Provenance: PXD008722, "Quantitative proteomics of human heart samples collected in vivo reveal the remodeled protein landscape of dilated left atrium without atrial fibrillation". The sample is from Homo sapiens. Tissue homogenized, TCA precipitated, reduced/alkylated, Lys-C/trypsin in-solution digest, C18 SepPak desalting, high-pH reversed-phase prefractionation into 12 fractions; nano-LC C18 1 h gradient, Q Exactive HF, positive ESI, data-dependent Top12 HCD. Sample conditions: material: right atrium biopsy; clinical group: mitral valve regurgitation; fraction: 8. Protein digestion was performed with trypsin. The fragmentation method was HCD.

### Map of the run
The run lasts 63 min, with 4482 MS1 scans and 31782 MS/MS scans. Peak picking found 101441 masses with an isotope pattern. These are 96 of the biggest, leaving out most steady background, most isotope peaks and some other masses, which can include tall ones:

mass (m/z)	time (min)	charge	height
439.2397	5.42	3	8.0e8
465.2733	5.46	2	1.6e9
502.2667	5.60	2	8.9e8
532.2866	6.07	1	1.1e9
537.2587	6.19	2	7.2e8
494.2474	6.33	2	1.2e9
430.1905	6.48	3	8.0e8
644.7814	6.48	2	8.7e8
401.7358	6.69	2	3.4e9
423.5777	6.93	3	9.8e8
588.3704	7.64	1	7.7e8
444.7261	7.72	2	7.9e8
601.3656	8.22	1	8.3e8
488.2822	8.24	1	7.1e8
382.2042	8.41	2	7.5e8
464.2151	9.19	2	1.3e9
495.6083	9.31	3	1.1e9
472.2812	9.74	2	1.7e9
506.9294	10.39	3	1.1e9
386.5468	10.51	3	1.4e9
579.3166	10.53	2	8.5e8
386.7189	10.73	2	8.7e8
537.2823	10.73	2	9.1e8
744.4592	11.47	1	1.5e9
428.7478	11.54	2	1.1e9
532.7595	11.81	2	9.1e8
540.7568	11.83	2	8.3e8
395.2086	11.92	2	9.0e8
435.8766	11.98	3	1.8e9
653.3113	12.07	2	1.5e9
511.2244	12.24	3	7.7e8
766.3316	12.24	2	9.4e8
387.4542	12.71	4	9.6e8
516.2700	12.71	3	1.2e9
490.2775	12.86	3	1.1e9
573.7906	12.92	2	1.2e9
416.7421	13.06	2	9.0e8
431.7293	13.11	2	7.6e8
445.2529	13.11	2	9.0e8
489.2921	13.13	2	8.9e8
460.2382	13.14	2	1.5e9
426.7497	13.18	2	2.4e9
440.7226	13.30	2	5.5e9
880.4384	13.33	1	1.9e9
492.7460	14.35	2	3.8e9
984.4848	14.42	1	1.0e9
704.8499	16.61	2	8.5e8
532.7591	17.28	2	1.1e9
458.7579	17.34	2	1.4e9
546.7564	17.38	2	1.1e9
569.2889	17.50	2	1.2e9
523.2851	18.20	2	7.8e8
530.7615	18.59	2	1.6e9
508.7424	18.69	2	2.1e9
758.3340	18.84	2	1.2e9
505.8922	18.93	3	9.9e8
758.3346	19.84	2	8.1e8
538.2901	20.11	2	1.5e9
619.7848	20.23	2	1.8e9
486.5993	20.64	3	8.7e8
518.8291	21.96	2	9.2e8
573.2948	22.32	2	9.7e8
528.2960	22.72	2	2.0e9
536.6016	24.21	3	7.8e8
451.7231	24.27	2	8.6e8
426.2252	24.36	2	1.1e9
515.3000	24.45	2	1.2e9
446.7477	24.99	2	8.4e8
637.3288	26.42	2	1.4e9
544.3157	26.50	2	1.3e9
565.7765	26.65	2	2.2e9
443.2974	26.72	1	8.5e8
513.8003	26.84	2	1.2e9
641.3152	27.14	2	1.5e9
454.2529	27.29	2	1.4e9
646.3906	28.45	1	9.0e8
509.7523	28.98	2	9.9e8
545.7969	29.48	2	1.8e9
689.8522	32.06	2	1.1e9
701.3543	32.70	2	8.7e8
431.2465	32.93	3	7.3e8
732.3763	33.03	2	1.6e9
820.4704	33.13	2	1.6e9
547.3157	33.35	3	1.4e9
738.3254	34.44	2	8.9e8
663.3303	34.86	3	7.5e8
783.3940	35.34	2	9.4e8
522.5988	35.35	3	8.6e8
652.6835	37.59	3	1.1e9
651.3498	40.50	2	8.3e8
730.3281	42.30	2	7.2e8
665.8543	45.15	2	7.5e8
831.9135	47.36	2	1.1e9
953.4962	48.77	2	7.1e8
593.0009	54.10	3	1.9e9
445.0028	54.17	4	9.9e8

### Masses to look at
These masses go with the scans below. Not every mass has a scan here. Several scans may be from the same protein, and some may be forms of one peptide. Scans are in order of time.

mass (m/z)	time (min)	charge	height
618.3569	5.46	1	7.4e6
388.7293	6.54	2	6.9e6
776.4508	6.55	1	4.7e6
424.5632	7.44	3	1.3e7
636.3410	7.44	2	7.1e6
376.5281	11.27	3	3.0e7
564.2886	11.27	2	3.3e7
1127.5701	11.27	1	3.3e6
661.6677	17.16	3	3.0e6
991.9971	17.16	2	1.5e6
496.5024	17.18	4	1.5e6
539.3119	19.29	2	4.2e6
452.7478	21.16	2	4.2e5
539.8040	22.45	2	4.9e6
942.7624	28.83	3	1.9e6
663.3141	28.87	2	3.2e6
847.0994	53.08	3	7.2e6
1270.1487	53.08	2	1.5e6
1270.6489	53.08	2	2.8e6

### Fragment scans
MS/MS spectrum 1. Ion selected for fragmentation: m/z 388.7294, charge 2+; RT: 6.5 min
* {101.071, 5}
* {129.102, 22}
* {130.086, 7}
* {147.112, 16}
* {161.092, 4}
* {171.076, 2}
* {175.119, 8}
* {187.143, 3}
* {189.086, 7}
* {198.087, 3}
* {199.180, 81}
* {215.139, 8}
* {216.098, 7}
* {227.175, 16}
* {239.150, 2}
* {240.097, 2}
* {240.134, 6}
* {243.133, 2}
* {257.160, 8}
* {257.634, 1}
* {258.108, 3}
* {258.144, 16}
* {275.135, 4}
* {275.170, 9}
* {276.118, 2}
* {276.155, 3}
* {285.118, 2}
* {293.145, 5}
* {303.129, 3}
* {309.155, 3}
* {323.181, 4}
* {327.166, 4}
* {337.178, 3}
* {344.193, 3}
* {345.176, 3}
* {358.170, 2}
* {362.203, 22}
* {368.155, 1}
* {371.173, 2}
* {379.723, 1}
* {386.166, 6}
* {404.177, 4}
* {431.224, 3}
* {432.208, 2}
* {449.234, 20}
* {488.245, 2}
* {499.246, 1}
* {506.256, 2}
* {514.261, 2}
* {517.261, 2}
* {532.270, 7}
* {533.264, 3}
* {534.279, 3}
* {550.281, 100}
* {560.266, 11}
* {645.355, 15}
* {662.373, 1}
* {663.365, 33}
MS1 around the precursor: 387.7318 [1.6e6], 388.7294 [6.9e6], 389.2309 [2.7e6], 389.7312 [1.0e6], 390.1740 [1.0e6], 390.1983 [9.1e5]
ID: LLTSSQK
Chance of being right: 0.99
Alternatives: none in contention
Peak identities:
* {101.071, 5} = imm(Q)
* {129.102, 22} = y1-H2O
* {130.086, 7} = y1-NH3
* {147.112, 16} = y1
* {161.092, 4} = internal TS-CO
* {171.076, 2} = internal TS-H2O
* {175.119, 8} = n/a
* {187.143, 3} = internal LT-CO
* {189.086, 7} = internal TS
* {198.087, 3} = internal SQ-H2O
* {199.180, 81} = a2
* {215.139, 8} = internal LT
* {216.098, 7} = internal SQ
* {227.175, 16} = b2
* {239.150, 2} = n/a
* {240.097, 2} = n/a
* {240.134, 6} = n/a
* {243.133, 2} = n/a
* {257.160, 8} = y2-H2O
* {257.634, 1} = n/a
* {258.108, 3} = internal TSS-H2O
* {258.144, 16} = y2-NH3
* {275.135, 4} = n/a
* {275.170, 9} = y2
* {276.118, 2} = internal TSS
* {276.155, 3} = n/a
* {285.118, 2} = internal SSQ-H2O
* {293.145, 5} = n/a
* {303.129, 3} = internal SSQ
* {309.155, 3} = n/a
* {323.181, 4} = y6-H2O 2+
* {327.166, 4} = n/a
* {337.178, 3} = n/a
* {344.193, 3} = y3-H2O
* {345.176, 3} = y3-NH3
* {358.170, 2} = n/a
* {362.203, 22} = y3
* {368.155, 1} = n/a
* {371.173, 2} = n/a
* {379.723, 1} = precursor-H2O 2+
* {386.166, 6} = n/a
* {404.177, 4} = internal TSSQ
* {431.224, 3} = y4-H2O
* {432.208, 2} = y4-NH3
* {449.234, 20} = y4
* {488.245, 2} = n/a
* {499.246, 1} = n/a
* {506.256, 2} = n/a
* {514.261, 2} = n/a
* {517.261, 2} = n/a
* {532.270, 7} = y5-H2O
* {533.264, 3} = n/a
* {534.279, 3} = n/a
* {550.281, 100} = y5
* {560.266, 11} = n/a
* {645.355, 15} = y6-H2O
* {662.373, 1} = n/a
* {663.365, 33} = y6

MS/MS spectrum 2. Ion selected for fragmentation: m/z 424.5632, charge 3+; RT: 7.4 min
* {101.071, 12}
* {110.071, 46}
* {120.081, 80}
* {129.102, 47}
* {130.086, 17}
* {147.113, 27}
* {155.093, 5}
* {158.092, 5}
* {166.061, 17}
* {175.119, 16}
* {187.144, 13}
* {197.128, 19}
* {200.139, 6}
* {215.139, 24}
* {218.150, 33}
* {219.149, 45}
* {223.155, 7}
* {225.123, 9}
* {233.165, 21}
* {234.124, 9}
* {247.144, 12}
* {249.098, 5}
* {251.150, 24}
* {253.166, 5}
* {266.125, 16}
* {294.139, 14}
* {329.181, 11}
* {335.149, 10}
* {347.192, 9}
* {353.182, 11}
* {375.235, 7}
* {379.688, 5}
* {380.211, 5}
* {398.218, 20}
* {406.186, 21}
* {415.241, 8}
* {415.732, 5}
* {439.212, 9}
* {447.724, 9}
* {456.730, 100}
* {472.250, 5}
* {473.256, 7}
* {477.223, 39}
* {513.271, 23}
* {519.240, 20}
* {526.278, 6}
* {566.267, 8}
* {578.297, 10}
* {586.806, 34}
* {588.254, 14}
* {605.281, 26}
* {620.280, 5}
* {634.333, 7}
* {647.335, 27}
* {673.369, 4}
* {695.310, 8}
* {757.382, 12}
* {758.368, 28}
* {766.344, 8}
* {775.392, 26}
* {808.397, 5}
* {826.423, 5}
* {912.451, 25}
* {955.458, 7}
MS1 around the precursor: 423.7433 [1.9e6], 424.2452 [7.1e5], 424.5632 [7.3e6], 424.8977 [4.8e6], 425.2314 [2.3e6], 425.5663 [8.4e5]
ID: VFIHQKGDEAK
Chance of being right: 0.99
Alternatives: none in contention
Peak identities:
* {101.071, 12} = imm(Q)
* {110.071, 46} = imm(H)
* {120.081, 80} = imm(F)
* {129.102, 47} = y1-H2O
* {130.086, 17} = y1-NH3
* {147.113, 27} = y1
* {155.093, 5} = n/a
* {158.092, 5} = n/a
* {166.061, 17} = n/a
* {175.119, 16} = n/a
* {187.144, 13} = n/a
* {197.128, 19} = n/a
* {200.139, 6} = y2-H2O
* {215.139, 24} = n/a
* {218.150, 33} = y2
* {219.149, 45} = a2
* {223.155, 7} = internal IH-CO
* {225.123, 9} = n/a
* {233.165, 21} = n/a
* {234.124, 9} = n/a
* {247.144, 12} = b2
* {249.098, 5} = n/a
* {251.150, 24} = internal IH
* {253.166, 5} = n/a
* {266.125, 16} = internal HQ
* {294.139, 14} = n/a
* {329.181, 11} = y3-H2O
* {335.149, 10} = n/a
* {347.192, 9} = y3
* {353.182, 11} = n/a
* {375.235, 7} = n/a
* {379.688, 5} = y7-NH3 2+
* {380.211, 5} = n/a
* {398.218, 20} = internal FIH
* {406.186, 21} = n/a
* {415.241, 8} = n/a
* {415.732, 5} = n/a
* {439.212, 9} = n/a
* {447.724, 9} = y8-H2O 2+
* {456.730, 100} = y8 2+
* {472.250, 5} = n/a
* {473.256, 7} = n/a
* {477.223, 39} = n/a
* {513.271, 23} = y9 2+
* {519.240, 20} = y5
* {526.278, 6} = internal FIHQ
* {566.267, 8} = n/a
* {578.297, 10} = y10-NH3 2+
* {586.806, 34} = y10 2+
* {588.254, 14} = n/a
* {605.281, 26} = n/a
* {620.280, 5} = n/a
* {634.333, 7} = n/a
* {647.335, 27} = y6
* {673.369, 4} = n/a
* {695.310, 8} = n/a
* {757.382, 12} = y7-H2O
* {758.368, 28} = y7-NH3
* {766.344, 8} = n/a
* {775.392, 26} = y7
* {808.397, 5} = n/a
* {826.423, 5} = n/a
* {912.451, 25} = y8
* {955.458, 7} = n/a

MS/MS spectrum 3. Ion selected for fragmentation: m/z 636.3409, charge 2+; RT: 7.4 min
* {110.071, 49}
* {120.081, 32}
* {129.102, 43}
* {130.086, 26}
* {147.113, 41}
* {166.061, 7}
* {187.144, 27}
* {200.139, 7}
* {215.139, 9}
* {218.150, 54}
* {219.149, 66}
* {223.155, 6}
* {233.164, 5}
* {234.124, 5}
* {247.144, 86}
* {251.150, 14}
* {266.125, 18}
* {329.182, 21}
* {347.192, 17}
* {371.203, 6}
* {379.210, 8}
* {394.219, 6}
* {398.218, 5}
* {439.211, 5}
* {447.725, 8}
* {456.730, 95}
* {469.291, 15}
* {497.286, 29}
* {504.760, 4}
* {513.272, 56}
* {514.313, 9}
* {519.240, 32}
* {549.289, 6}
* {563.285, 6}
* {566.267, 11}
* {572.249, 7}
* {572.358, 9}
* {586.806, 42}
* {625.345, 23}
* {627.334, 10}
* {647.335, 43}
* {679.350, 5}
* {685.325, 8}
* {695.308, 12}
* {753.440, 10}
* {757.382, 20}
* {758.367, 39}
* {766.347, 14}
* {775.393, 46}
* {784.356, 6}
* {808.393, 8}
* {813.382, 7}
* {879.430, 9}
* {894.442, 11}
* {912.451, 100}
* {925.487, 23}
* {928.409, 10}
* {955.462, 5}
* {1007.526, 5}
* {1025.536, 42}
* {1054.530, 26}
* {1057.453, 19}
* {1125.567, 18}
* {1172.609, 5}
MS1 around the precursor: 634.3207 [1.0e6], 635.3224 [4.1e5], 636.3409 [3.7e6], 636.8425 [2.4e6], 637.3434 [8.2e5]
Same neutral mass as scan 2, at another charge and at about the same time. Shared peaks include that scan's y3, y5, y6, y7, y8, y8 2+, y9 2+ and y10 2+.
ID: VFIHQKGDEAK
Chance of being right: 0.99
Alternatives: none in contention
Peak identities:
* {110.071, 49} = imm(H)
* {120.081, 32} = imm(F)
* {129.102, 43} = y1-H2O
* {130.086, 26} = y1-NH3
* {147.113, 41} = y1
* {166.061, 7} = n/a
* {187.144, 27} = n/a
* {200.139, 7} = y2-H2O
* {215.139, 9} = n/a
* {218.150, 54} = y2
* {219.149, 66} = a2
* {223.155, 6} = internal IH-CO
* {233.164, 5} = n/a
* {234.124, 5} = n/a
* {247.144, 86} = b2
* {251.150, 14} = internal IH
* {266.125, 18} = internal HQ
* {329.182, 21} = y3-H2O
* {347.192, 17} = y3
* {371.203, 6} = n/a
* {379.210, 8} = internal IHQ
* {394.219, 6} = internal HQK
* {398.218, 5} = internal FIH
* {439.211, 5} = n/a
* {447.725, 8} = y8-H2O 2+
* {456.730, 95} = y8 2+
* {469.291, 15} = a4
* {497.286, 29} = b4
* {504.760, 4} = y9-NH3 2+
* {513.272, 56} = y9 2+
* {514.313, 9} = n/a
* {519.240, 32} = y5
* {549.289, 6} = n/a
* {563.285, 6} = b10 2+
* {566.267, 11} = n/a
* {572.249, 7} = n/a
* {572.358, 9} = n/a
* {586.806, 42} = y10 2+
* {625.345, 23} = b5
* {627.334, 10} = precursor-H2O 2+
* {647.335, 43} = y6
* {679.350, 5} = n/a
* {685.325, 8} = n/a
* {695.308, 12} = n/a
* {753.440, 10} = b6
* {757.382, 20} = y7-H2O
* {758.367, 39} = y7-NH3
* {766.347, 14} = n/a
* {775.393, 46} = y7
* {784.356, 6} = n/a
* {808.393, 8} = n/a
* {813.382, 7} = n/a
* {879.430, 9} = n/a
* {894.442, 11} = y8-H2O
* {912.451, 100} = y8
* {925.487, 23} = b8
* {928.409, 10} = n/a
* {955.462, 5} = n/a
* {1007.526, 5} = y9-H2O
* {1025.536, 42} = y9
* {1054.530, 26} = b9
* {1057.453, 19} = n/a
* {1125.567, 18} = b10
* {1172.609, 5} = y10

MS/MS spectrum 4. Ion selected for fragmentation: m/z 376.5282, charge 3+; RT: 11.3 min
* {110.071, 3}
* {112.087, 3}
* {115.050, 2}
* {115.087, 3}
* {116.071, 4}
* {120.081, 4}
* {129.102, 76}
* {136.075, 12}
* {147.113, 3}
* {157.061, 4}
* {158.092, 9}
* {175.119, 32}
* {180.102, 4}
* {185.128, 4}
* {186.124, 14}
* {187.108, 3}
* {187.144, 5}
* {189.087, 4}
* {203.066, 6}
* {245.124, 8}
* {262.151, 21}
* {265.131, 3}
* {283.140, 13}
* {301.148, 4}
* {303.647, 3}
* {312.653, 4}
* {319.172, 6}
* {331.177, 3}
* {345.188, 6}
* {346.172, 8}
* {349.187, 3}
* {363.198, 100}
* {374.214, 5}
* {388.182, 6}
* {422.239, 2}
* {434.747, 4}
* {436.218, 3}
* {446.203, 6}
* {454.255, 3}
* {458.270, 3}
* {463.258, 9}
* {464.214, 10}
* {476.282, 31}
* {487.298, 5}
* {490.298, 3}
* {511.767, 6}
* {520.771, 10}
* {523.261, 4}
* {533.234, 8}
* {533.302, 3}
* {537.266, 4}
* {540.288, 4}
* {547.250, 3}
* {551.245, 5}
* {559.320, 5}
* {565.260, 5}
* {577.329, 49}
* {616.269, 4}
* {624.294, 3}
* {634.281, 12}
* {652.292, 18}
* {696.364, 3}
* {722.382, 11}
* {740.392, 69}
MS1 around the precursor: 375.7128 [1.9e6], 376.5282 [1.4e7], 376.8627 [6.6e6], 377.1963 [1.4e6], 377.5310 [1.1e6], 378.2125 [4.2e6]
ID: SN[+0.9840]GKYTITSR
Chance of being right: 0.99
Alternatives: none in contention
Peak identities:
* {110.071, 3} = n/a
* {112.087, 3} = imm(R-NH3)
* {115.050, 2} = n/a
* {115.087, 3} = n/a
* {116.071, 4} = n/a
* {120.081, 4} = n/a
* {129.102, 76} = n/a
* {136.075, 12} = imm(Y)
* {147.113, 3} = n/a
* {157.061, 4} = n/a
* {158.092, 9} = y1-NH3
* {175.119, 32} = y1
* {180.102, 4} = n/a
* {185.128, 4} = n/a
* {186.124, 14} = internal GK
* {187.108, 3} = n/a
* {187.144, 5} = n/a
* {189.087, 4} = internal TS
* {203.066, 6} = b2
* {245.124, 8} = y2-NH3
* {262.151, 21} = y2
* {265.131, 3} = n/a
* {283.140, 13} = n/a
* {301.148, 4} = internal N[+0.9840]GK
* {303.647, 3} = n/a
* {312.653, 4} = n/a
* {319.172, 6} = n/a
* {331.177, 3} = n/a
* {345.188, 6} = y3-H2O
* {346.172, 8} = y3-NH3
* {349.187, 3} = internal GKY
* {363.198, 100} = y3
* {374.214, 5} = n/a
* {388.182, 6} = b4
* {422.239, 2} = n/a
* {434.747, 4} = y7 2+
* {436.218, 3} = n/a
* {446.203, 6} = n/a
* {454.255, 3} = y8-H2O 2+
* {458.270, 3} = y4-H2O
* {463.258, 9} = y8 2+
* {464.214, 10} = internal N[+0.9840]GKY
* {476.282, 31} = y4
* {487.298, 5} = n/a
* {490.298, 3} = n/a
* {511.767, 6} = y9-H2O 2+
* {520.771, 10} = y9 2+
* {523.261, 4} = n/a
* {533.234, 8} = b5-H2O
* {533.302, 3} = n/a
* {537.266, 4} = n/a
* {540.288, 4} = n/a
* {547.250, 3} = n/a
* {551.245, 5} = b5
* {559.320, 5} = y5-H2O
* {565.260, 5} = n/a
* {577.329, 49} = y5
* {616.269, 4} = n/a
* {624.294, 3} = a6
* {634.281, 12} = b6-H2O
* {652.292, 18} = b6
* {696.364, 3} = n/a
* {722.382, 11} = y6-H2O
* {740.392, 69} = y6

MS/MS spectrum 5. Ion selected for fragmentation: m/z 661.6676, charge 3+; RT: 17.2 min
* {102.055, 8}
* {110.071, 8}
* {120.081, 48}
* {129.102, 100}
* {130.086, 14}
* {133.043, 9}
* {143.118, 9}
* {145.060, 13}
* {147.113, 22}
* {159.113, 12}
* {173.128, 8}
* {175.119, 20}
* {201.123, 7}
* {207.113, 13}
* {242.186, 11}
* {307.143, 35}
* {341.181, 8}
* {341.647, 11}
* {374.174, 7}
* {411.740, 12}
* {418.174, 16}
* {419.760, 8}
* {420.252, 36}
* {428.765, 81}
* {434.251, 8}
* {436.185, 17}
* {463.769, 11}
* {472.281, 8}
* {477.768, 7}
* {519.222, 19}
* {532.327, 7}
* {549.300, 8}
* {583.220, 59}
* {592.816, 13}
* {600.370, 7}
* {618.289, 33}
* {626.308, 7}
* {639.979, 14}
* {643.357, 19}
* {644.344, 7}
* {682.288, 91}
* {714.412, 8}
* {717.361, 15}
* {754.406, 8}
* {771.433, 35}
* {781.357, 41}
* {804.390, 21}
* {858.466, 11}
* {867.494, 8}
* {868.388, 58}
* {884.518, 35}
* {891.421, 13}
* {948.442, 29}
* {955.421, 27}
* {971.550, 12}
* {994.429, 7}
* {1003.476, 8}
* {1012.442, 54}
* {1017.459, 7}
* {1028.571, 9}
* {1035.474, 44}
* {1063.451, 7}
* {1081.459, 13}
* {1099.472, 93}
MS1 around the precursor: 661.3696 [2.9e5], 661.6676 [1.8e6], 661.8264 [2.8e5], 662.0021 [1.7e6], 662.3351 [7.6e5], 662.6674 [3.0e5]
ID: KLKETNGLSGSSVVM[+15.9949]EC[+57.0215]K
Chance of being right: 0.99
Alternatives: none in contention
Peak identities:
* {102.055, 8} = imm(E)
* {110.071, 8} = n/a
* {120.081, 48} = n/a
* {129.102, 100} = y1-H2O
* {130.086, 14} = y1-NH3
* {133.043, 9} = imm(C(cam))
* {143.118, 9} = n/a
* {145.060, 13} = internal SG
* {147.113, 22} = y1
* {159.113, 12} = n/a
* {173.128, 8} = internal LS-CO
* {175.119, 20} = n/a
* {201.123, 7} = internal LS
* {207.113, 13} = n/a
* {242.186, 11} = b2
* {307.143, 35} = y2
* {341.181, 8} = n/a
* {341.647, 11} = y5 2+
* {374.174, 7} = n/a
* {411.740, 12} = n/a
* {418.174, 16} = y3-H2O
* {419.760, 8} = n/a
* {420.252, 36} = n/a
* {428.765, 81} = n/a
* {434.251, 8} = b8-NH3 2+
* {436.185, 17} = y3
* {463.769, 11} = n/a
* {472.281, 8} = n/a
* {477.768, 7} = b9-NH3 2+
* {519.222, 19} = y4-CH4SO
* {532.327, 7} = n/a
* {549.300, 8} = b11-H2O 2+
* {583.220, 59} = y4
* {592.816, 13} = b12-H2O 2+
* {600.370, 7} = b5
* {618.289, 33} = y5-CH4SO
* {626.308, 7} = n/a
* {639.979, 14} = n/a
* {643.357, 19} = n/a
* {644.344, 7} = n/a
* {682.288, 91} = y5
* {714.412, 8} = b6
* {717.361, 15} = y6-CH4SO
* {754.406, 8} = b7-NH3
* {771.433, 35} = b7
* {781.357, 41} = y6
* {804.390, 21} = y7-CH4SO
* {858.466, 11} = n/a
* {867.494, 8} = b8-NH3
* {868.388, 58} = y7
* {884.518, 35} = b8
* {891.421, 13} = y8-CH4SO
* {948.442, 29} = y9-CH4SO
* {955.421, 27} = y8
* {971.550, 12} = b9
* {994.429, 7} = y9-H2O
* {1003.476, 8} = n/a
* {1012.442, 54} = y9
* {1017.459, 7} = n/a
* {1028.571, 9} = b10
* {1035.474, 44} = y10-CH4SO
* {1063.451, 7} = n/a
* {1081.459, 13} = y10-H2O
* {1099.472, 93} = y10

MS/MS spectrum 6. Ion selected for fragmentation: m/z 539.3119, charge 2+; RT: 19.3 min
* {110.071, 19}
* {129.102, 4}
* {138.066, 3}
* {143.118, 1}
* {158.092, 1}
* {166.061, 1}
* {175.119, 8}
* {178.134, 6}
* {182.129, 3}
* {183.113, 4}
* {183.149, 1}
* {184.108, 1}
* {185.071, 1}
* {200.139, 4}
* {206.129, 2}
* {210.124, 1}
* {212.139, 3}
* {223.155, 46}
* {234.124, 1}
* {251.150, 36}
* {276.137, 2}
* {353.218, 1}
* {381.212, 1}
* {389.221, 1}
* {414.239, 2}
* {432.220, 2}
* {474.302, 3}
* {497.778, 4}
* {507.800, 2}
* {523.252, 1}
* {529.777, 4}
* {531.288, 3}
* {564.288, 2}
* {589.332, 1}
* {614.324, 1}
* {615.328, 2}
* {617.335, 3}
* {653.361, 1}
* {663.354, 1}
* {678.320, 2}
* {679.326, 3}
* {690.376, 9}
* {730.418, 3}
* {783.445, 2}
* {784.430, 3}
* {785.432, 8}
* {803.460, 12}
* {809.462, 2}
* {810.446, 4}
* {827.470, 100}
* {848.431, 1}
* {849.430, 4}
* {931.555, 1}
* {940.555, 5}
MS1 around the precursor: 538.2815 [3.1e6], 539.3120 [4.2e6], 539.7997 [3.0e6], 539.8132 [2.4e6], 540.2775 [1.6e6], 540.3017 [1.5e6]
ID: HLPLTNNIR
Chance of being right: 0.99
Alternatives: none in contention
Peak identities:
* {110.071, 19} = imm(H)
* {129.102, 4} = n/a
* {138.066, 3} = n/a
* {143.118, 1} = n/a
* {158.092, 1} = y1-NH3
* {166.061, 1} = n/a
* {175.119, 8} = y1
* {178.134, 6} = n/a
* {182.129, 3} = n/a
* {183.113, 4} = n/a
* {183.149, 1} = n/a
* {184.108, 1} = n/a
* {185.071, 1} = n/a
* {200.139, 4} = n/a
* {206.129, 2} = n/a
* {210.124, 1} = n/a
* {212.139, 3} = n/a
* {223.155, 46} = a2
* {234.124, 1} = n/a
* {251.150, 36} = b2
* {276.137, 2} = n/a
* {353.218, 1} = n/a
* {381.212, 1} = n/a
* {389.221, 1} = n/a
* {414.239, 2} = y7 2+
* {432.220, 2} = n/a
* {474.302, 3} = n/a
* {497.778, 4} = n/a
* {507.800, 2} = n/a
* {523.252, 1} = n/a
* {529.777, 4} = n/a
* {531.288, 3} = n/a
* {564.288, 2} = n/a
* {589.332, 1} = n/a
* {614.324, 1} = n/a
* {615.328, 2} = n/a
* {617.335, 3} = y5
* {653.361, 1} = internal PLTNNI
* {663.354, 1} = n/a
* {678.320, 2} = n/a
* {679.326, 3} = n/a
* {690.376, 9} = n/a
* {730.418, 3} = y6
* {783.445, 2} = n/a
* {784.430, 3} = n/a
* {785.432, 8} = n/a
* {803.460, 12} = n/a
* {809.462, 2} = y7-H2O
* {810.446, 4} = y7-NH3
* {827.470, 100} = y7
* {848.431, 1} = n/a
* {849.430, 4} = n/a
* {931.555, 1} = n/a
* {940.555, 5} = y8
Another precursor seems to contribute: QVGLM[+15.9949]VQER (2+), giving 432.220 (y3); 531.288 (y4); 678.320 (y5); 848.431 (y7)

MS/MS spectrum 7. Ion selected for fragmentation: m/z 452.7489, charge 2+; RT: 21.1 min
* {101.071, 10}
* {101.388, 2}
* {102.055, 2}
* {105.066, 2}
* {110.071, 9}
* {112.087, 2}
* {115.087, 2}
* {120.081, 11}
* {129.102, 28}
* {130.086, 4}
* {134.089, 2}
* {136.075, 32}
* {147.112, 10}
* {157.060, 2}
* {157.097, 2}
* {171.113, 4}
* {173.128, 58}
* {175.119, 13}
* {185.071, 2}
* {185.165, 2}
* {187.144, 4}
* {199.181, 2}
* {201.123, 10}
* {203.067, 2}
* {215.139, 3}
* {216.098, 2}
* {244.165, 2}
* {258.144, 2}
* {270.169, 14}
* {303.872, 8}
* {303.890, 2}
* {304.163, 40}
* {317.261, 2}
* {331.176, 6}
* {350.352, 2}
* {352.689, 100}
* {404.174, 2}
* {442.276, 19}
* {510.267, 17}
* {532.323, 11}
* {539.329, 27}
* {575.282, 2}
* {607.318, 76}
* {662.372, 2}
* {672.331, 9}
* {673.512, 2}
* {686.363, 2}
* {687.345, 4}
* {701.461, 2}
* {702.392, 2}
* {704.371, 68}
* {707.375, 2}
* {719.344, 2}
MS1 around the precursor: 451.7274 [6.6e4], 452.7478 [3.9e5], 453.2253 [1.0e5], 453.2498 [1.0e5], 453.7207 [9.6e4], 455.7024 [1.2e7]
ID: TVPPSFTR
Chance of being right: 0.70
Alternatives: none in contention
Peak identities:
* {101.071, 10} = n/a
* {101.388, 2} = n/a
* {102.055, 2} = n/a
* {105.066, 2} = n/a
* {110.071, 9} = n/a
* {112.087, 2} = imm(R-NH3)
* {115.087, 2} = n/a
* {120.081, 11} = imm(F)
* {129.102, 28} = n/a
* {130.086, 4} = n/a
* {134.089, 2} = n/a
* {136.075, 32} = n/a
* {147.112, 10} = n/a
* {157.060, 2} = n/a
* {157.097, 2} = n/a
* {171.113, 4} = n/a
* {173.128, 58} = a2
* {175.119, 13} = y1
* {185.071, 2} = n/a
* {185.165, 2} = n/a
* {187.144, 4} = n/a
* {199.181, 2} = n/a
* {201.123, 10} = b2
* {203.067, 2} = n/a
* {215.139, 3} = n/a
* {216.098, 2} = n/a
* {244.165, 2} = n/a
* {258.144, 2} = n/a
* {270.169, 14} = n/a
* {303.872, 8} = n/a
* {303.890, 2} = n/a
* {304.163, 40} = y5 2+
* {317.261, 2} = n/a
* {331.176, 6} = n/a
* {350.352, 2} = n/a
* {352.689, 100} = y6 2+
* {404.174, 2} = n/a
* {442.276, 19} = n/a
* {510.267, 17} = y4
* {532.323, 11} = n/a
* {539.329, 27} = n/a
* {575.282, 2} = n/a
* {607.318, 76} = y5
* {662.372, 2} = n/a
* {672.331, 9} = n/a
* {673.512, 2} = n/a
* {686.363, 2} = y6-H2O
* {687.345, 4} = y6-NH3
* {701.461, 2} = n/a
* {702.392, 2} = n/a
* {704.371, 68} = y6
* {707.375, 2} = n/a
* {719.344, 2} = n/a

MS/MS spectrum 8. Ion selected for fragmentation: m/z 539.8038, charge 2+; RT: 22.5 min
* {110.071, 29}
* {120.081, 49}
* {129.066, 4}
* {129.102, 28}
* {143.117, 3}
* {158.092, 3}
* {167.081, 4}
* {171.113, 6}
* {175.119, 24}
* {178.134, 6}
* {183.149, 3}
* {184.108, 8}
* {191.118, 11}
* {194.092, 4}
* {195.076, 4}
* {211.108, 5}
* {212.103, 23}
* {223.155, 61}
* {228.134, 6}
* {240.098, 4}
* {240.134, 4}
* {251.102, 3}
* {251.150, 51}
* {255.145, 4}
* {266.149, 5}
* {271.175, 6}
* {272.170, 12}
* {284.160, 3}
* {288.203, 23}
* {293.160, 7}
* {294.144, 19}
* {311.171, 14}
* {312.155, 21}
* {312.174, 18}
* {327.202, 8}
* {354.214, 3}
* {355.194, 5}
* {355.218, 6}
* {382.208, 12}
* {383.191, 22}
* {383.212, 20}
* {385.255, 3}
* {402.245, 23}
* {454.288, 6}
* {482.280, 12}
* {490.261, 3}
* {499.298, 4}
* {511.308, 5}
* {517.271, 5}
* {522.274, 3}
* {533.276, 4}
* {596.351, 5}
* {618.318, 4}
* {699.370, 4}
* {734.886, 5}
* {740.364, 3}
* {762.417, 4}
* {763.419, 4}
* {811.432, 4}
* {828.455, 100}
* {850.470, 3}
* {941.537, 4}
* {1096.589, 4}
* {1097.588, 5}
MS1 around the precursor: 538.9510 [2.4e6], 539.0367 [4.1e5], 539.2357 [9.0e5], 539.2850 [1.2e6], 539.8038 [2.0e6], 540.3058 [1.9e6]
Compared with scan 6, this peptide measures about 0.98 Da heavier. Shared peaks include that scan's b2 and y1. Moved by the same mass: scan 6's y5 to 618.318, y7 to 828.455, y8 to 941.537.
ID: HLPLTN[+0.9840]NIR
Chance of being right: 0.95
Alternatives: none in contention
Peak identities:
* {110.071, 29} = imm(H)
* {120.081, 49} = n/a
* {129.066, 4} = n/a
* {129.102, 28} = n/a
* {143.117, 3} = n/a
* {158.092, 3} = y1-NH3
* {167.081, 4} = n/a
* {171.113, 6} = n/a
* {175.119, 24} = y1
* {178.134, 6} = n/a
* {183.149, 3} = n/a
* {184.108, 8} = n/a
* {191.118, 11} = n/a
* {194.092, 4} = n/a
* {195.076, 4} = n/a
* {211.108, 5} = n/a
* {212.103, 23} = n/a
* {223.155, 61} = a2
* {228.134, 6} = internal NI
* {240.098, 4} = n/a
* {240.134, 4} = n/a
* {251.102, 3} = n/a
* {251.150, 51} = b2
* {255.145, 4} = n/a
* {266.149, 5} = n/a
* {271.175, 6} = y2-NH3
* {272.170, 12} = n/a
* {284.160, 3} = n/a
* {288.203, 23} = y2
* {293.160, 7} = n/a
* {294.144, 19} = n/a
* {311.171, 14} = n/a
* {312.155, 21} = n/a
* {312.174, 18} = n/a
* {327.202, 8} = n/a
* {354.214, 3} = n/a
* {355.194, 5} = n/a
* {355.218, 6} = n/a
* {382.208, 12} = n/a
* {383.191, 22} = n/a
* {383.212, 20} = n/a
* {385.255, 3} = n/a
* {402.245, 23} = y3
* {454.288, 6} = n/a
* {482.280, 12} = n/a
* {490.261, 3} = n/a
* {499.298, 4} = n/a
* {511.308, 5} = n/a
* {517.271, 5} = y4
* {522.274, 3} = n/a
* {533.276, 4} = n/a
* {596.351, 5} = n/a
* {618.318, 4} = y5
* {699.370, 4} = n/a
* {734.886, 5} = n/a
* {740.364, 3} = n/a
* {762.417, 4} = n/a
* {763.419, 4} = n/a
* {811.432, 4} = y7-NH3
* {828.455, 100} = y7
* {850.470, 3} = n/a
* {941.537, 4} = y8
* {1096.589, 4} = n/a
* {1097.588, 5} = n/a

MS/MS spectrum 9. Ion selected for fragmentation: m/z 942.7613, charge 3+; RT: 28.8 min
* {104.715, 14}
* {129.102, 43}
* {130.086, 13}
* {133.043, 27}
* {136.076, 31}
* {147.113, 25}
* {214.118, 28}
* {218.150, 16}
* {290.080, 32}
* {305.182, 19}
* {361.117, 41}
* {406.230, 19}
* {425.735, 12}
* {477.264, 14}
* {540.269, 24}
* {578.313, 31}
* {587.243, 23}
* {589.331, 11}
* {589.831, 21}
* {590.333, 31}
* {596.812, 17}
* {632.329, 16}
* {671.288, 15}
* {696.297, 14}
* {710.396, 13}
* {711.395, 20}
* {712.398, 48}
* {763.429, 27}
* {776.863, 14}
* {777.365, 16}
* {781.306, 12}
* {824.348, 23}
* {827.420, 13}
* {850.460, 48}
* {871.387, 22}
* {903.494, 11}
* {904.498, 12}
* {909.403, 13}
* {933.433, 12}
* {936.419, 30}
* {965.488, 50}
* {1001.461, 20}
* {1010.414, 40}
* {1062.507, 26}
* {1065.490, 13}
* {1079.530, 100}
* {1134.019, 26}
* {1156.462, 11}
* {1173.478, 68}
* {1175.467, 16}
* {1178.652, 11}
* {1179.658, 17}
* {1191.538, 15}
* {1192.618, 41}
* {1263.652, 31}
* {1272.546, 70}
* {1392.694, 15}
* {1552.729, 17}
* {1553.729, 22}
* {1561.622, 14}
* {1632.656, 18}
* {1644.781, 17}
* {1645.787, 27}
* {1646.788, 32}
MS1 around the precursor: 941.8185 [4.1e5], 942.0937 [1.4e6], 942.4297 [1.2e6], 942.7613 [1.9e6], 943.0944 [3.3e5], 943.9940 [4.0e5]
ID: VNTEDHQGEYVC[+57.0215]EALNDSGKTATSAK via the M+2 peak
Chance of being right: 0.99
Alternatives: none in contention
Peak identities:
* {104.715, 14} = n/a
* {129.102, 43} = y1-H2O
* {130.086, 13} = y1-NH3
* {133.043, 27} = imm(C(cam))
* {136.076, 31} = imm(Y)
* {147.113, 25} = y1
* {214.118, 28} = b2
* {218.150, 16} = y2
* {290.080, 32} = internal C[+57.0215]E
* {305.182, 19} = y3
* {361.117, 41} = internal C[+57.0215]EA
* {406.230, 19} = y4
* {425.735, 12} = y9 2+
* {477.264, 14} = y5
* {540.269, 24} = y11 2+
* {578.313, 31} = y6
* {587.243, 23} = b10 2+
* {589.331, 11} = n/a
* {589.831, 21} = n/a
* {590.333, 31} = n/a
* {596.812, 17} = y12 2+
* {632.329, 16} = y13 2+
* {671.288, 15} = n/a
* {696.297, 14} = b6
* {710.396, 13} = n/a
* {711.395, 20} = n/a
* {712.398, 48} = n/a
* {763.429, 27} = y8
* {776.863, 14} = y15 2+
* {777.365, 16} = y15 2+ isotope
* {781.306, 12} = b13 2+
* {824.348, 23} = b7
* {827.420, 13} = n/a
* {850.460, 48} = y9
* {871.387, 22} = n/a
* {903.494, 11} = n/a
* {904.498, 12} = n/a
* {909.403, 13} = n/a
* {933.433, 12} = n/a
* {936.419, 30} = precursor-NH3 3+
* {965.488, 50} = y10
* {1001.461, 20} = n/a
* {1010.414, 40} = b9
* {1062.507, 26} = y11-NH3
* {1065.490, 13} = n/a
* {1079.530, 100} = y11
* {1134.019, 26} = n/a
* {1156.462, 11} = b10-NH3
* {1173.478, 68} = b10
* {1175.467, 16} = n/a
* {1178.652, 11} = n/a
* {1179.658, 17} = n/a
* {1191.538, 15} = n/a
* {1192.618, 41} = y12
* {1263.652, 31} = y13
* {1272.546, 70} = b11
* {1392.694, 15} = y14
* {1552.729, 17} = y15
* {1553.729, 22} = y15 isotope
* {1561.622, 14} = b13
* {1632.656, 18} = b14
* {1644.781, 17} = n/a
* {1645.787, 27} = n/a
* {1646.788, 32} = n/a

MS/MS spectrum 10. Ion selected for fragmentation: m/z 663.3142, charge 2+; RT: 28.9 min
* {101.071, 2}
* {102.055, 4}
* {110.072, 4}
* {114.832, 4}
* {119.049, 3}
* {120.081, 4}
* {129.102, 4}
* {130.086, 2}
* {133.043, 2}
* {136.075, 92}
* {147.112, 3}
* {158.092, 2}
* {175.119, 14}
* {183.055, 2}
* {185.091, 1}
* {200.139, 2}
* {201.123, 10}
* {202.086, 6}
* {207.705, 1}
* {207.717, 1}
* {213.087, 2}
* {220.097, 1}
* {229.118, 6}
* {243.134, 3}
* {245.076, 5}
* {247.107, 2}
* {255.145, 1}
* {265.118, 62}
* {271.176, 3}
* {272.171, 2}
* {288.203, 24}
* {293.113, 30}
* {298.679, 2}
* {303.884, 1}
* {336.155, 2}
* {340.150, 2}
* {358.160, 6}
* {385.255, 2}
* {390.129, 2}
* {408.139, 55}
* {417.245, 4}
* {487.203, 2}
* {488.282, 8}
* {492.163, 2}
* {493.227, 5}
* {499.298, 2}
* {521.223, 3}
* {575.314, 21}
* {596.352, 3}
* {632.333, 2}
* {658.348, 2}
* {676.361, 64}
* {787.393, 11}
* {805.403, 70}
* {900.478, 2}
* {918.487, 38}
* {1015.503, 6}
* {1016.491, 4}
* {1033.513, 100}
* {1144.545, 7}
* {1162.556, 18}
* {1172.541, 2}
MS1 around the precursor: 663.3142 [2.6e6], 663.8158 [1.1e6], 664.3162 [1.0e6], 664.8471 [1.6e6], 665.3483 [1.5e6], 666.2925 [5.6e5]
ID: YEDLETSAELR
Chance of being right: 0.99
Alternatives: none in contention
Peak identities:
* {101.071, 2} = n/a
* {102.055, 4} = imm(E)
* {110.072, 4} = n/a
* {114.832, 4} = n/a
* {119.049, 3} = n/a
* {120.081, 4} = n/a
* {129.102, 4} = n/a
* {130.086, 2} = n/a
* {133.043, 2} = n/a
* {136.075, 92} = imm(Y)
* {147.112, 3} = n/a
* {158.092, 2} = y1-NH3
* {175.119, 14} = y1
* {183.055, 2} = n/a
* {185.091, 1} = n/a
* {200.139, 2} = n/a
* {201.123, 10} = internal DL-CO
* {202.086, 6} = n/a
* {207.705, 1} = n/a
* {207.717, 1} = n/a
* {213.087, 2} = n/a
* {220.097, 1} = n/a
* {229.118, 6} = internal DL
* {243.134, 3} = internal LE
* {245.076, 5} = internal ED
* {247.107, 2} = n/a
* {255.145, 1} = n/a
* {265.118, 62} = a2
* {271.176, 3} = y2-NH3
* {272.171, 2} = n/a
* {288.203, 24} = y2
* {293.113, 30} = b2
* {298.679, 2} = n/a
* {303.884, 1} = n/a
* {336.155, 2} = n/a
* {340.150, 2} = internal EDL-H2O
* {358.160, 6} = internal EDL
* {385.255, 2} = n/a
* {390.129, 2} = b3-H2O
* {408.139, 55} = b3
* {417.245, 4} = y3
* {487.203, 2} = internal EDLE
* {488.282, 8} = y4
* {492.163, 2} = n/a
* {493.227, 5} = a4
* {499.298, 2} = n/a
* {521.223, 3} = b4
* {575.314, 21} = y5
* {596.352, 3} = n/a
* {632.333, 2} = n/a
* {658.348, 2} = y6-H2O
* {676.361, 64} = y6
* {787.393, 11} = y7-H2O
* {805.403, 70} = y7
* {900.478, 2} = y8-H2O
* {918.487, 38} = y8
* {1015.503, 6} = y9-H2O
* {1016.491, 4} = y9-NH3
* {1033.513, 100} = y9
* {1144.545, 7} = y10-H2O
* {1162.556, 18} = y10
* {1172.541, 2} = n/a

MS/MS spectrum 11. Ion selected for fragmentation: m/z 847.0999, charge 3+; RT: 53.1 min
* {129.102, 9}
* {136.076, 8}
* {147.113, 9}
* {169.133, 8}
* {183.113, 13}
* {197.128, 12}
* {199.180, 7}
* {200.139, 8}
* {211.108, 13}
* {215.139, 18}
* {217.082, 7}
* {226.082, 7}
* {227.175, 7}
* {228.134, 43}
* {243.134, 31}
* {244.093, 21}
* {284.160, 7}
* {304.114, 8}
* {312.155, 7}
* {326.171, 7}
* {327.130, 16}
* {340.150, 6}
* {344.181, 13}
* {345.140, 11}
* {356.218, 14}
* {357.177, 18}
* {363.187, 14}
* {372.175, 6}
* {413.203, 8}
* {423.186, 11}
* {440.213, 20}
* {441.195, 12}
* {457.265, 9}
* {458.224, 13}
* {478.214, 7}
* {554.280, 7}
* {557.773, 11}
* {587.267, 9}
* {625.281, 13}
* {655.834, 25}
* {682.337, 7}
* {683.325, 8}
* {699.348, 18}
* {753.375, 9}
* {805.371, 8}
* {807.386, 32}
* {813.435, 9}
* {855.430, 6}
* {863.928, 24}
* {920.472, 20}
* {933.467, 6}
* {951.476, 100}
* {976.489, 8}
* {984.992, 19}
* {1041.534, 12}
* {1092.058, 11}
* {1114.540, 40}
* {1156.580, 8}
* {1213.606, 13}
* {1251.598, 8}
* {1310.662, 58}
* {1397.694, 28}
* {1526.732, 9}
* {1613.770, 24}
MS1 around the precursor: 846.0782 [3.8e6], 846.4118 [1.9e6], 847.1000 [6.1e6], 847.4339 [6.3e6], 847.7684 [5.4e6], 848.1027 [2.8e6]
ID: INETLELLSESPVYPTKFDSEK
Chance of being right: 0.99
Alternatives: none in contention
Peak identities:
* {129.102, 9} = y1-H2O
* {136.076, 8} = imm(Y)
* {147.113, 9} = y1
* {169.133, 8} = internal PV-CO
* {183.113, 13} = n/a
* {197.128, 12} = internal PV
* {199.180, 7} = internal LL-CO
* {200.139, 8} = a2
* {211.108, 13} = b2-NH3
* {215.139, 18} = internal TL
* {217.082, 7} = internal SE
* {226.082, 7} = internal NE-H2O
* {227.175, 7} = internal LL
* {228.134, 43} = b2
* {243.134, 31} = internal LE
* {244.093, 21} = internal NE
* {284.160, 7} = internal SPV
* {304.114, 8} = internal SES
* {312.155, 7} = n/a
* {326.171, 7} = internal ETL-H2O
* {327.130, 16} = internal NET-H2O
* {340.150, 6} = b3-NH3
* {344.181, 13} = internal ETL
* {345.140, 11} = internal NET
* {356.218, 14} = internal LEL
* {357.177, 18} = b3
* {363.187, 14} = y3
* {372.175, 6} = n/a
* {413.203, 8} = internal ESPV
* {423.186, 11} = n/a
* {440.213, 20} = b4-H2O
* {441.195, 12} = b4-NH3
* {457.265, 9} = internal TLEL
* {458.224, 13} = b4
* {478.214, 7} = y4
* {554.280, 7} = b5-NH3
* {557.773, 11} = y9 2+
* {587.267, 9} = n/a
* {625.281, 13} = y5
* {655.834, 25} = y11 2+
* {682.337, 7} = b6-H2O
* {683.325, 8} = b6-NH3
* {699.348, 18} = y12 2+
* {753.375, 9} = y6
* {805.371, 8} = n/a
* {807.386, 32} = y14 2+
* {813.435, 9} = b7
* {855.430, 6} = n/a
* {863.928, 24} = y15 2+
* {920.472, 20} = y16 2+
* {933.467, 6} = y8-H2O
* {951.476, 100} = y8
* {976.489, 8} = n/a
* {984.992, 19} = y17 2+
* {1041.534, 12} = y18 2+
* {1092.058, 11} = y19 2+
* {1114.540, 40} = y9
* {1156.580, 8} = y20 2+
* {1213.606, 13} = y10
* {1251.598, 8} = n/a
* {1310.662, 58} = y11
* {1397.694, 28} = y12
* {1526.732, 9} = y13
* {1613.770, 24} = y14

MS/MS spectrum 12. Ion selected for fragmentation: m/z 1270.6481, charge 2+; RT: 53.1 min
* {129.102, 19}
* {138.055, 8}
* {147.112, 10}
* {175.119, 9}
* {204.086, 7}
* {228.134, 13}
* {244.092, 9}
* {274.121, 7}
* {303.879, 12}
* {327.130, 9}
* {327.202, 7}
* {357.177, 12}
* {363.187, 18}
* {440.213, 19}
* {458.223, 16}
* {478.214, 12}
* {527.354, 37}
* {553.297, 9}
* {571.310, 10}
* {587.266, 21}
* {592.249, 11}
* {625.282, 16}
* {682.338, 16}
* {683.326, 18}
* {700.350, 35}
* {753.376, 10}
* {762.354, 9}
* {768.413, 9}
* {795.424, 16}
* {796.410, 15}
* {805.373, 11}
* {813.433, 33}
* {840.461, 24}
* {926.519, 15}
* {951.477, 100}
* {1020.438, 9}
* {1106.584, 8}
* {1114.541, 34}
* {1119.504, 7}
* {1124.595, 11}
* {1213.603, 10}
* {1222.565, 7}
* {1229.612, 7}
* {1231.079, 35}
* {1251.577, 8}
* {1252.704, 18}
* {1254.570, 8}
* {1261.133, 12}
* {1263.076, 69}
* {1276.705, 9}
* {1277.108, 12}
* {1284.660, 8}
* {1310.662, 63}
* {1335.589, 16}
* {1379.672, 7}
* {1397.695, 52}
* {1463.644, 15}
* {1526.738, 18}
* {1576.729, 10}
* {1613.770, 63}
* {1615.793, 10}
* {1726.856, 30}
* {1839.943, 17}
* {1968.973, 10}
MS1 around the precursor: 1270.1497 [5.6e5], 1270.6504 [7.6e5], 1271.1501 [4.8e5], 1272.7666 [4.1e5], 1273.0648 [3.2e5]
ID: INETLELLSESPVYPTKFDSEK via the M+1 peak
Chance of being right: 0.99
Alternatives: none in contention
Peak identities:
* {129.102, 19} = y1-H2O
* {138.055, 8} = n/a
* {147.112, 10} = y1
* {175.119, 9} = n/a
* {204.086, 7} = n/a
* {228.134, 13} = b2
* {244.092, 9} = internal NE
* {274.121, 7} = n/a
* {303.879, 12} = n/a
* {327.130, 9} = n/a
* {327.202, 7} = internal PTK
* {357.177, 12} = b3
* {363.187, 18} = y3
* {440.213, 19} = b4-H2O
* {458.223, 16} = b4
* {478.214, 12} = y4
* {527.354, 37} = n/a
* {553.297, 9} = b5-H2O
* {571.310, 10} = b5
* {587.266, 21} = n/a
* {592.249, 11} = n/a
* {625.282, 16} = y5
* {682.338, 16} = b6-H2O
* {683.326, 18} = b6-NH3
* {700.350, 35} = b6
* {753.376, 10} = y6
* {762.354, 9} = n/a
* {768.413, 9} = n/a
* {795.424, 16} = b7-H2O
* {796.410, 15} = b7-NH3
* {805.373, 11} = n/a
* {813.433, 33} = b7
* {840.461, 24} = n/a
* {926.519, 15} = b8
* {951.477, 100} = y8
* {1020.438, 9} = n/a
* {1106.584, 8} = n/a
* {1114.541, 34} = y9
* {1119.504, 7} = n/a
* {1124.595, 11} = n/a
* {1213.603, 10} = y10
* {1222.565, 7} = n/a
* {1229.612, 7} = n/a
* {1231.079, 35} = n/a
* {1251.577, 8} = n/a
* {1252.704, 18} = n/a
* {1254.570, 8} = n/a
* {1261.133, 12} = precursor-H2O 2+
* {1263.076, 69} = n/a
* {1276.705, 9} = n/a
* {1277.108, 12} = n/a
* {1284.660, 8} = n/a
* {1310.662, 63} = y11
* {1335.589, 16} = n/a
* {1379.672, 7} = y12-H2O
* {1397.695, 52} = y12
* {1463.644, 15} = n/a
* {1526.738, 18} = y13
* {1576.729, 10} = n/a
* {1613.770, 63} = y14
* {1615.793, 10} = n/a
* {1726.856, 30} = y15
* {1839.943, 17} = y16
* {1968.973, 10} = y17

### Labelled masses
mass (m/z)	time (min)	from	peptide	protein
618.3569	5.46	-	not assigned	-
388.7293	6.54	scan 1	LLTSSQK	TTN
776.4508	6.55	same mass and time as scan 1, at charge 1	LLTSSQK	TTN
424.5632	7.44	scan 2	VFIHQKGDEAK	TTN
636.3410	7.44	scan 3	VFIHQKGDEAK	TTN
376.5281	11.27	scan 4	SN[+0.9840]GKYTITSR	TTN
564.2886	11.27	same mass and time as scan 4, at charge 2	SN[+0.9840]GKYTITSR	TTN
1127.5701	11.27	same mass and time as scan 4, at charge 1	SN[+0.9840]GKYTITSR	TTN
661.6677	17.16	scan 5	KLKETNGLSGSSVVM[+15.9949]EC[+57.0215]K	TTN
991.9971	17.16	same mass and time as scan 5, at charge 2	KLKETNGLSGSSVVM[+15.9949]EC[+57.0215]K	TTN
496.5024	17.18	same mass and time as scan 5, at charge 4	KLKETNGLSGSSVVM[+15.9949]EC[+57.0215]K	TTN
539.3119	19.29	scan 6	HLPLTNNIR	TTN
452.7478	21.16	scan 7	TVPPSFTR (uncertain)	TTN, if the peptide is right
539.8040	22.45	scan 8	HLPLTN[+0.9840]NIR	TTN
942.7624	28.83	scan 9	VNTEDHQGEYVC[+57.0215]EALNDSGKTATSAK via the M+2 peak	TTN
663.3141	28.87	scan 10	YEDLETSAELR	TTN
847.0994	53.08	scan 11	INETLELLSESPVYPTKFDSEK	TTN
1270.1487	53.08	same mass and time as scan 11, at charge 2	INETLELLSESPVYPTKFDSEK	TTN
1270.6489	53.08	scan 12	INETLELLSESPVYPTKFDSEK via the M+1 peak	TTN

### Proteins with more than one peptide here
- Scans 1, 2, 3, 4, 5, 6, 8, 9, 10, 11 and 12: 8 peptides of Titin (TTN, Q8WZ42). These scans cover residues 2308-2317, 2658-2666, 3477-3498, 4349-4374, 6670-6676, 8614-8631, 9428-9438 and 9745-9755 of its 34350 residues. Scan 7 may belong here too.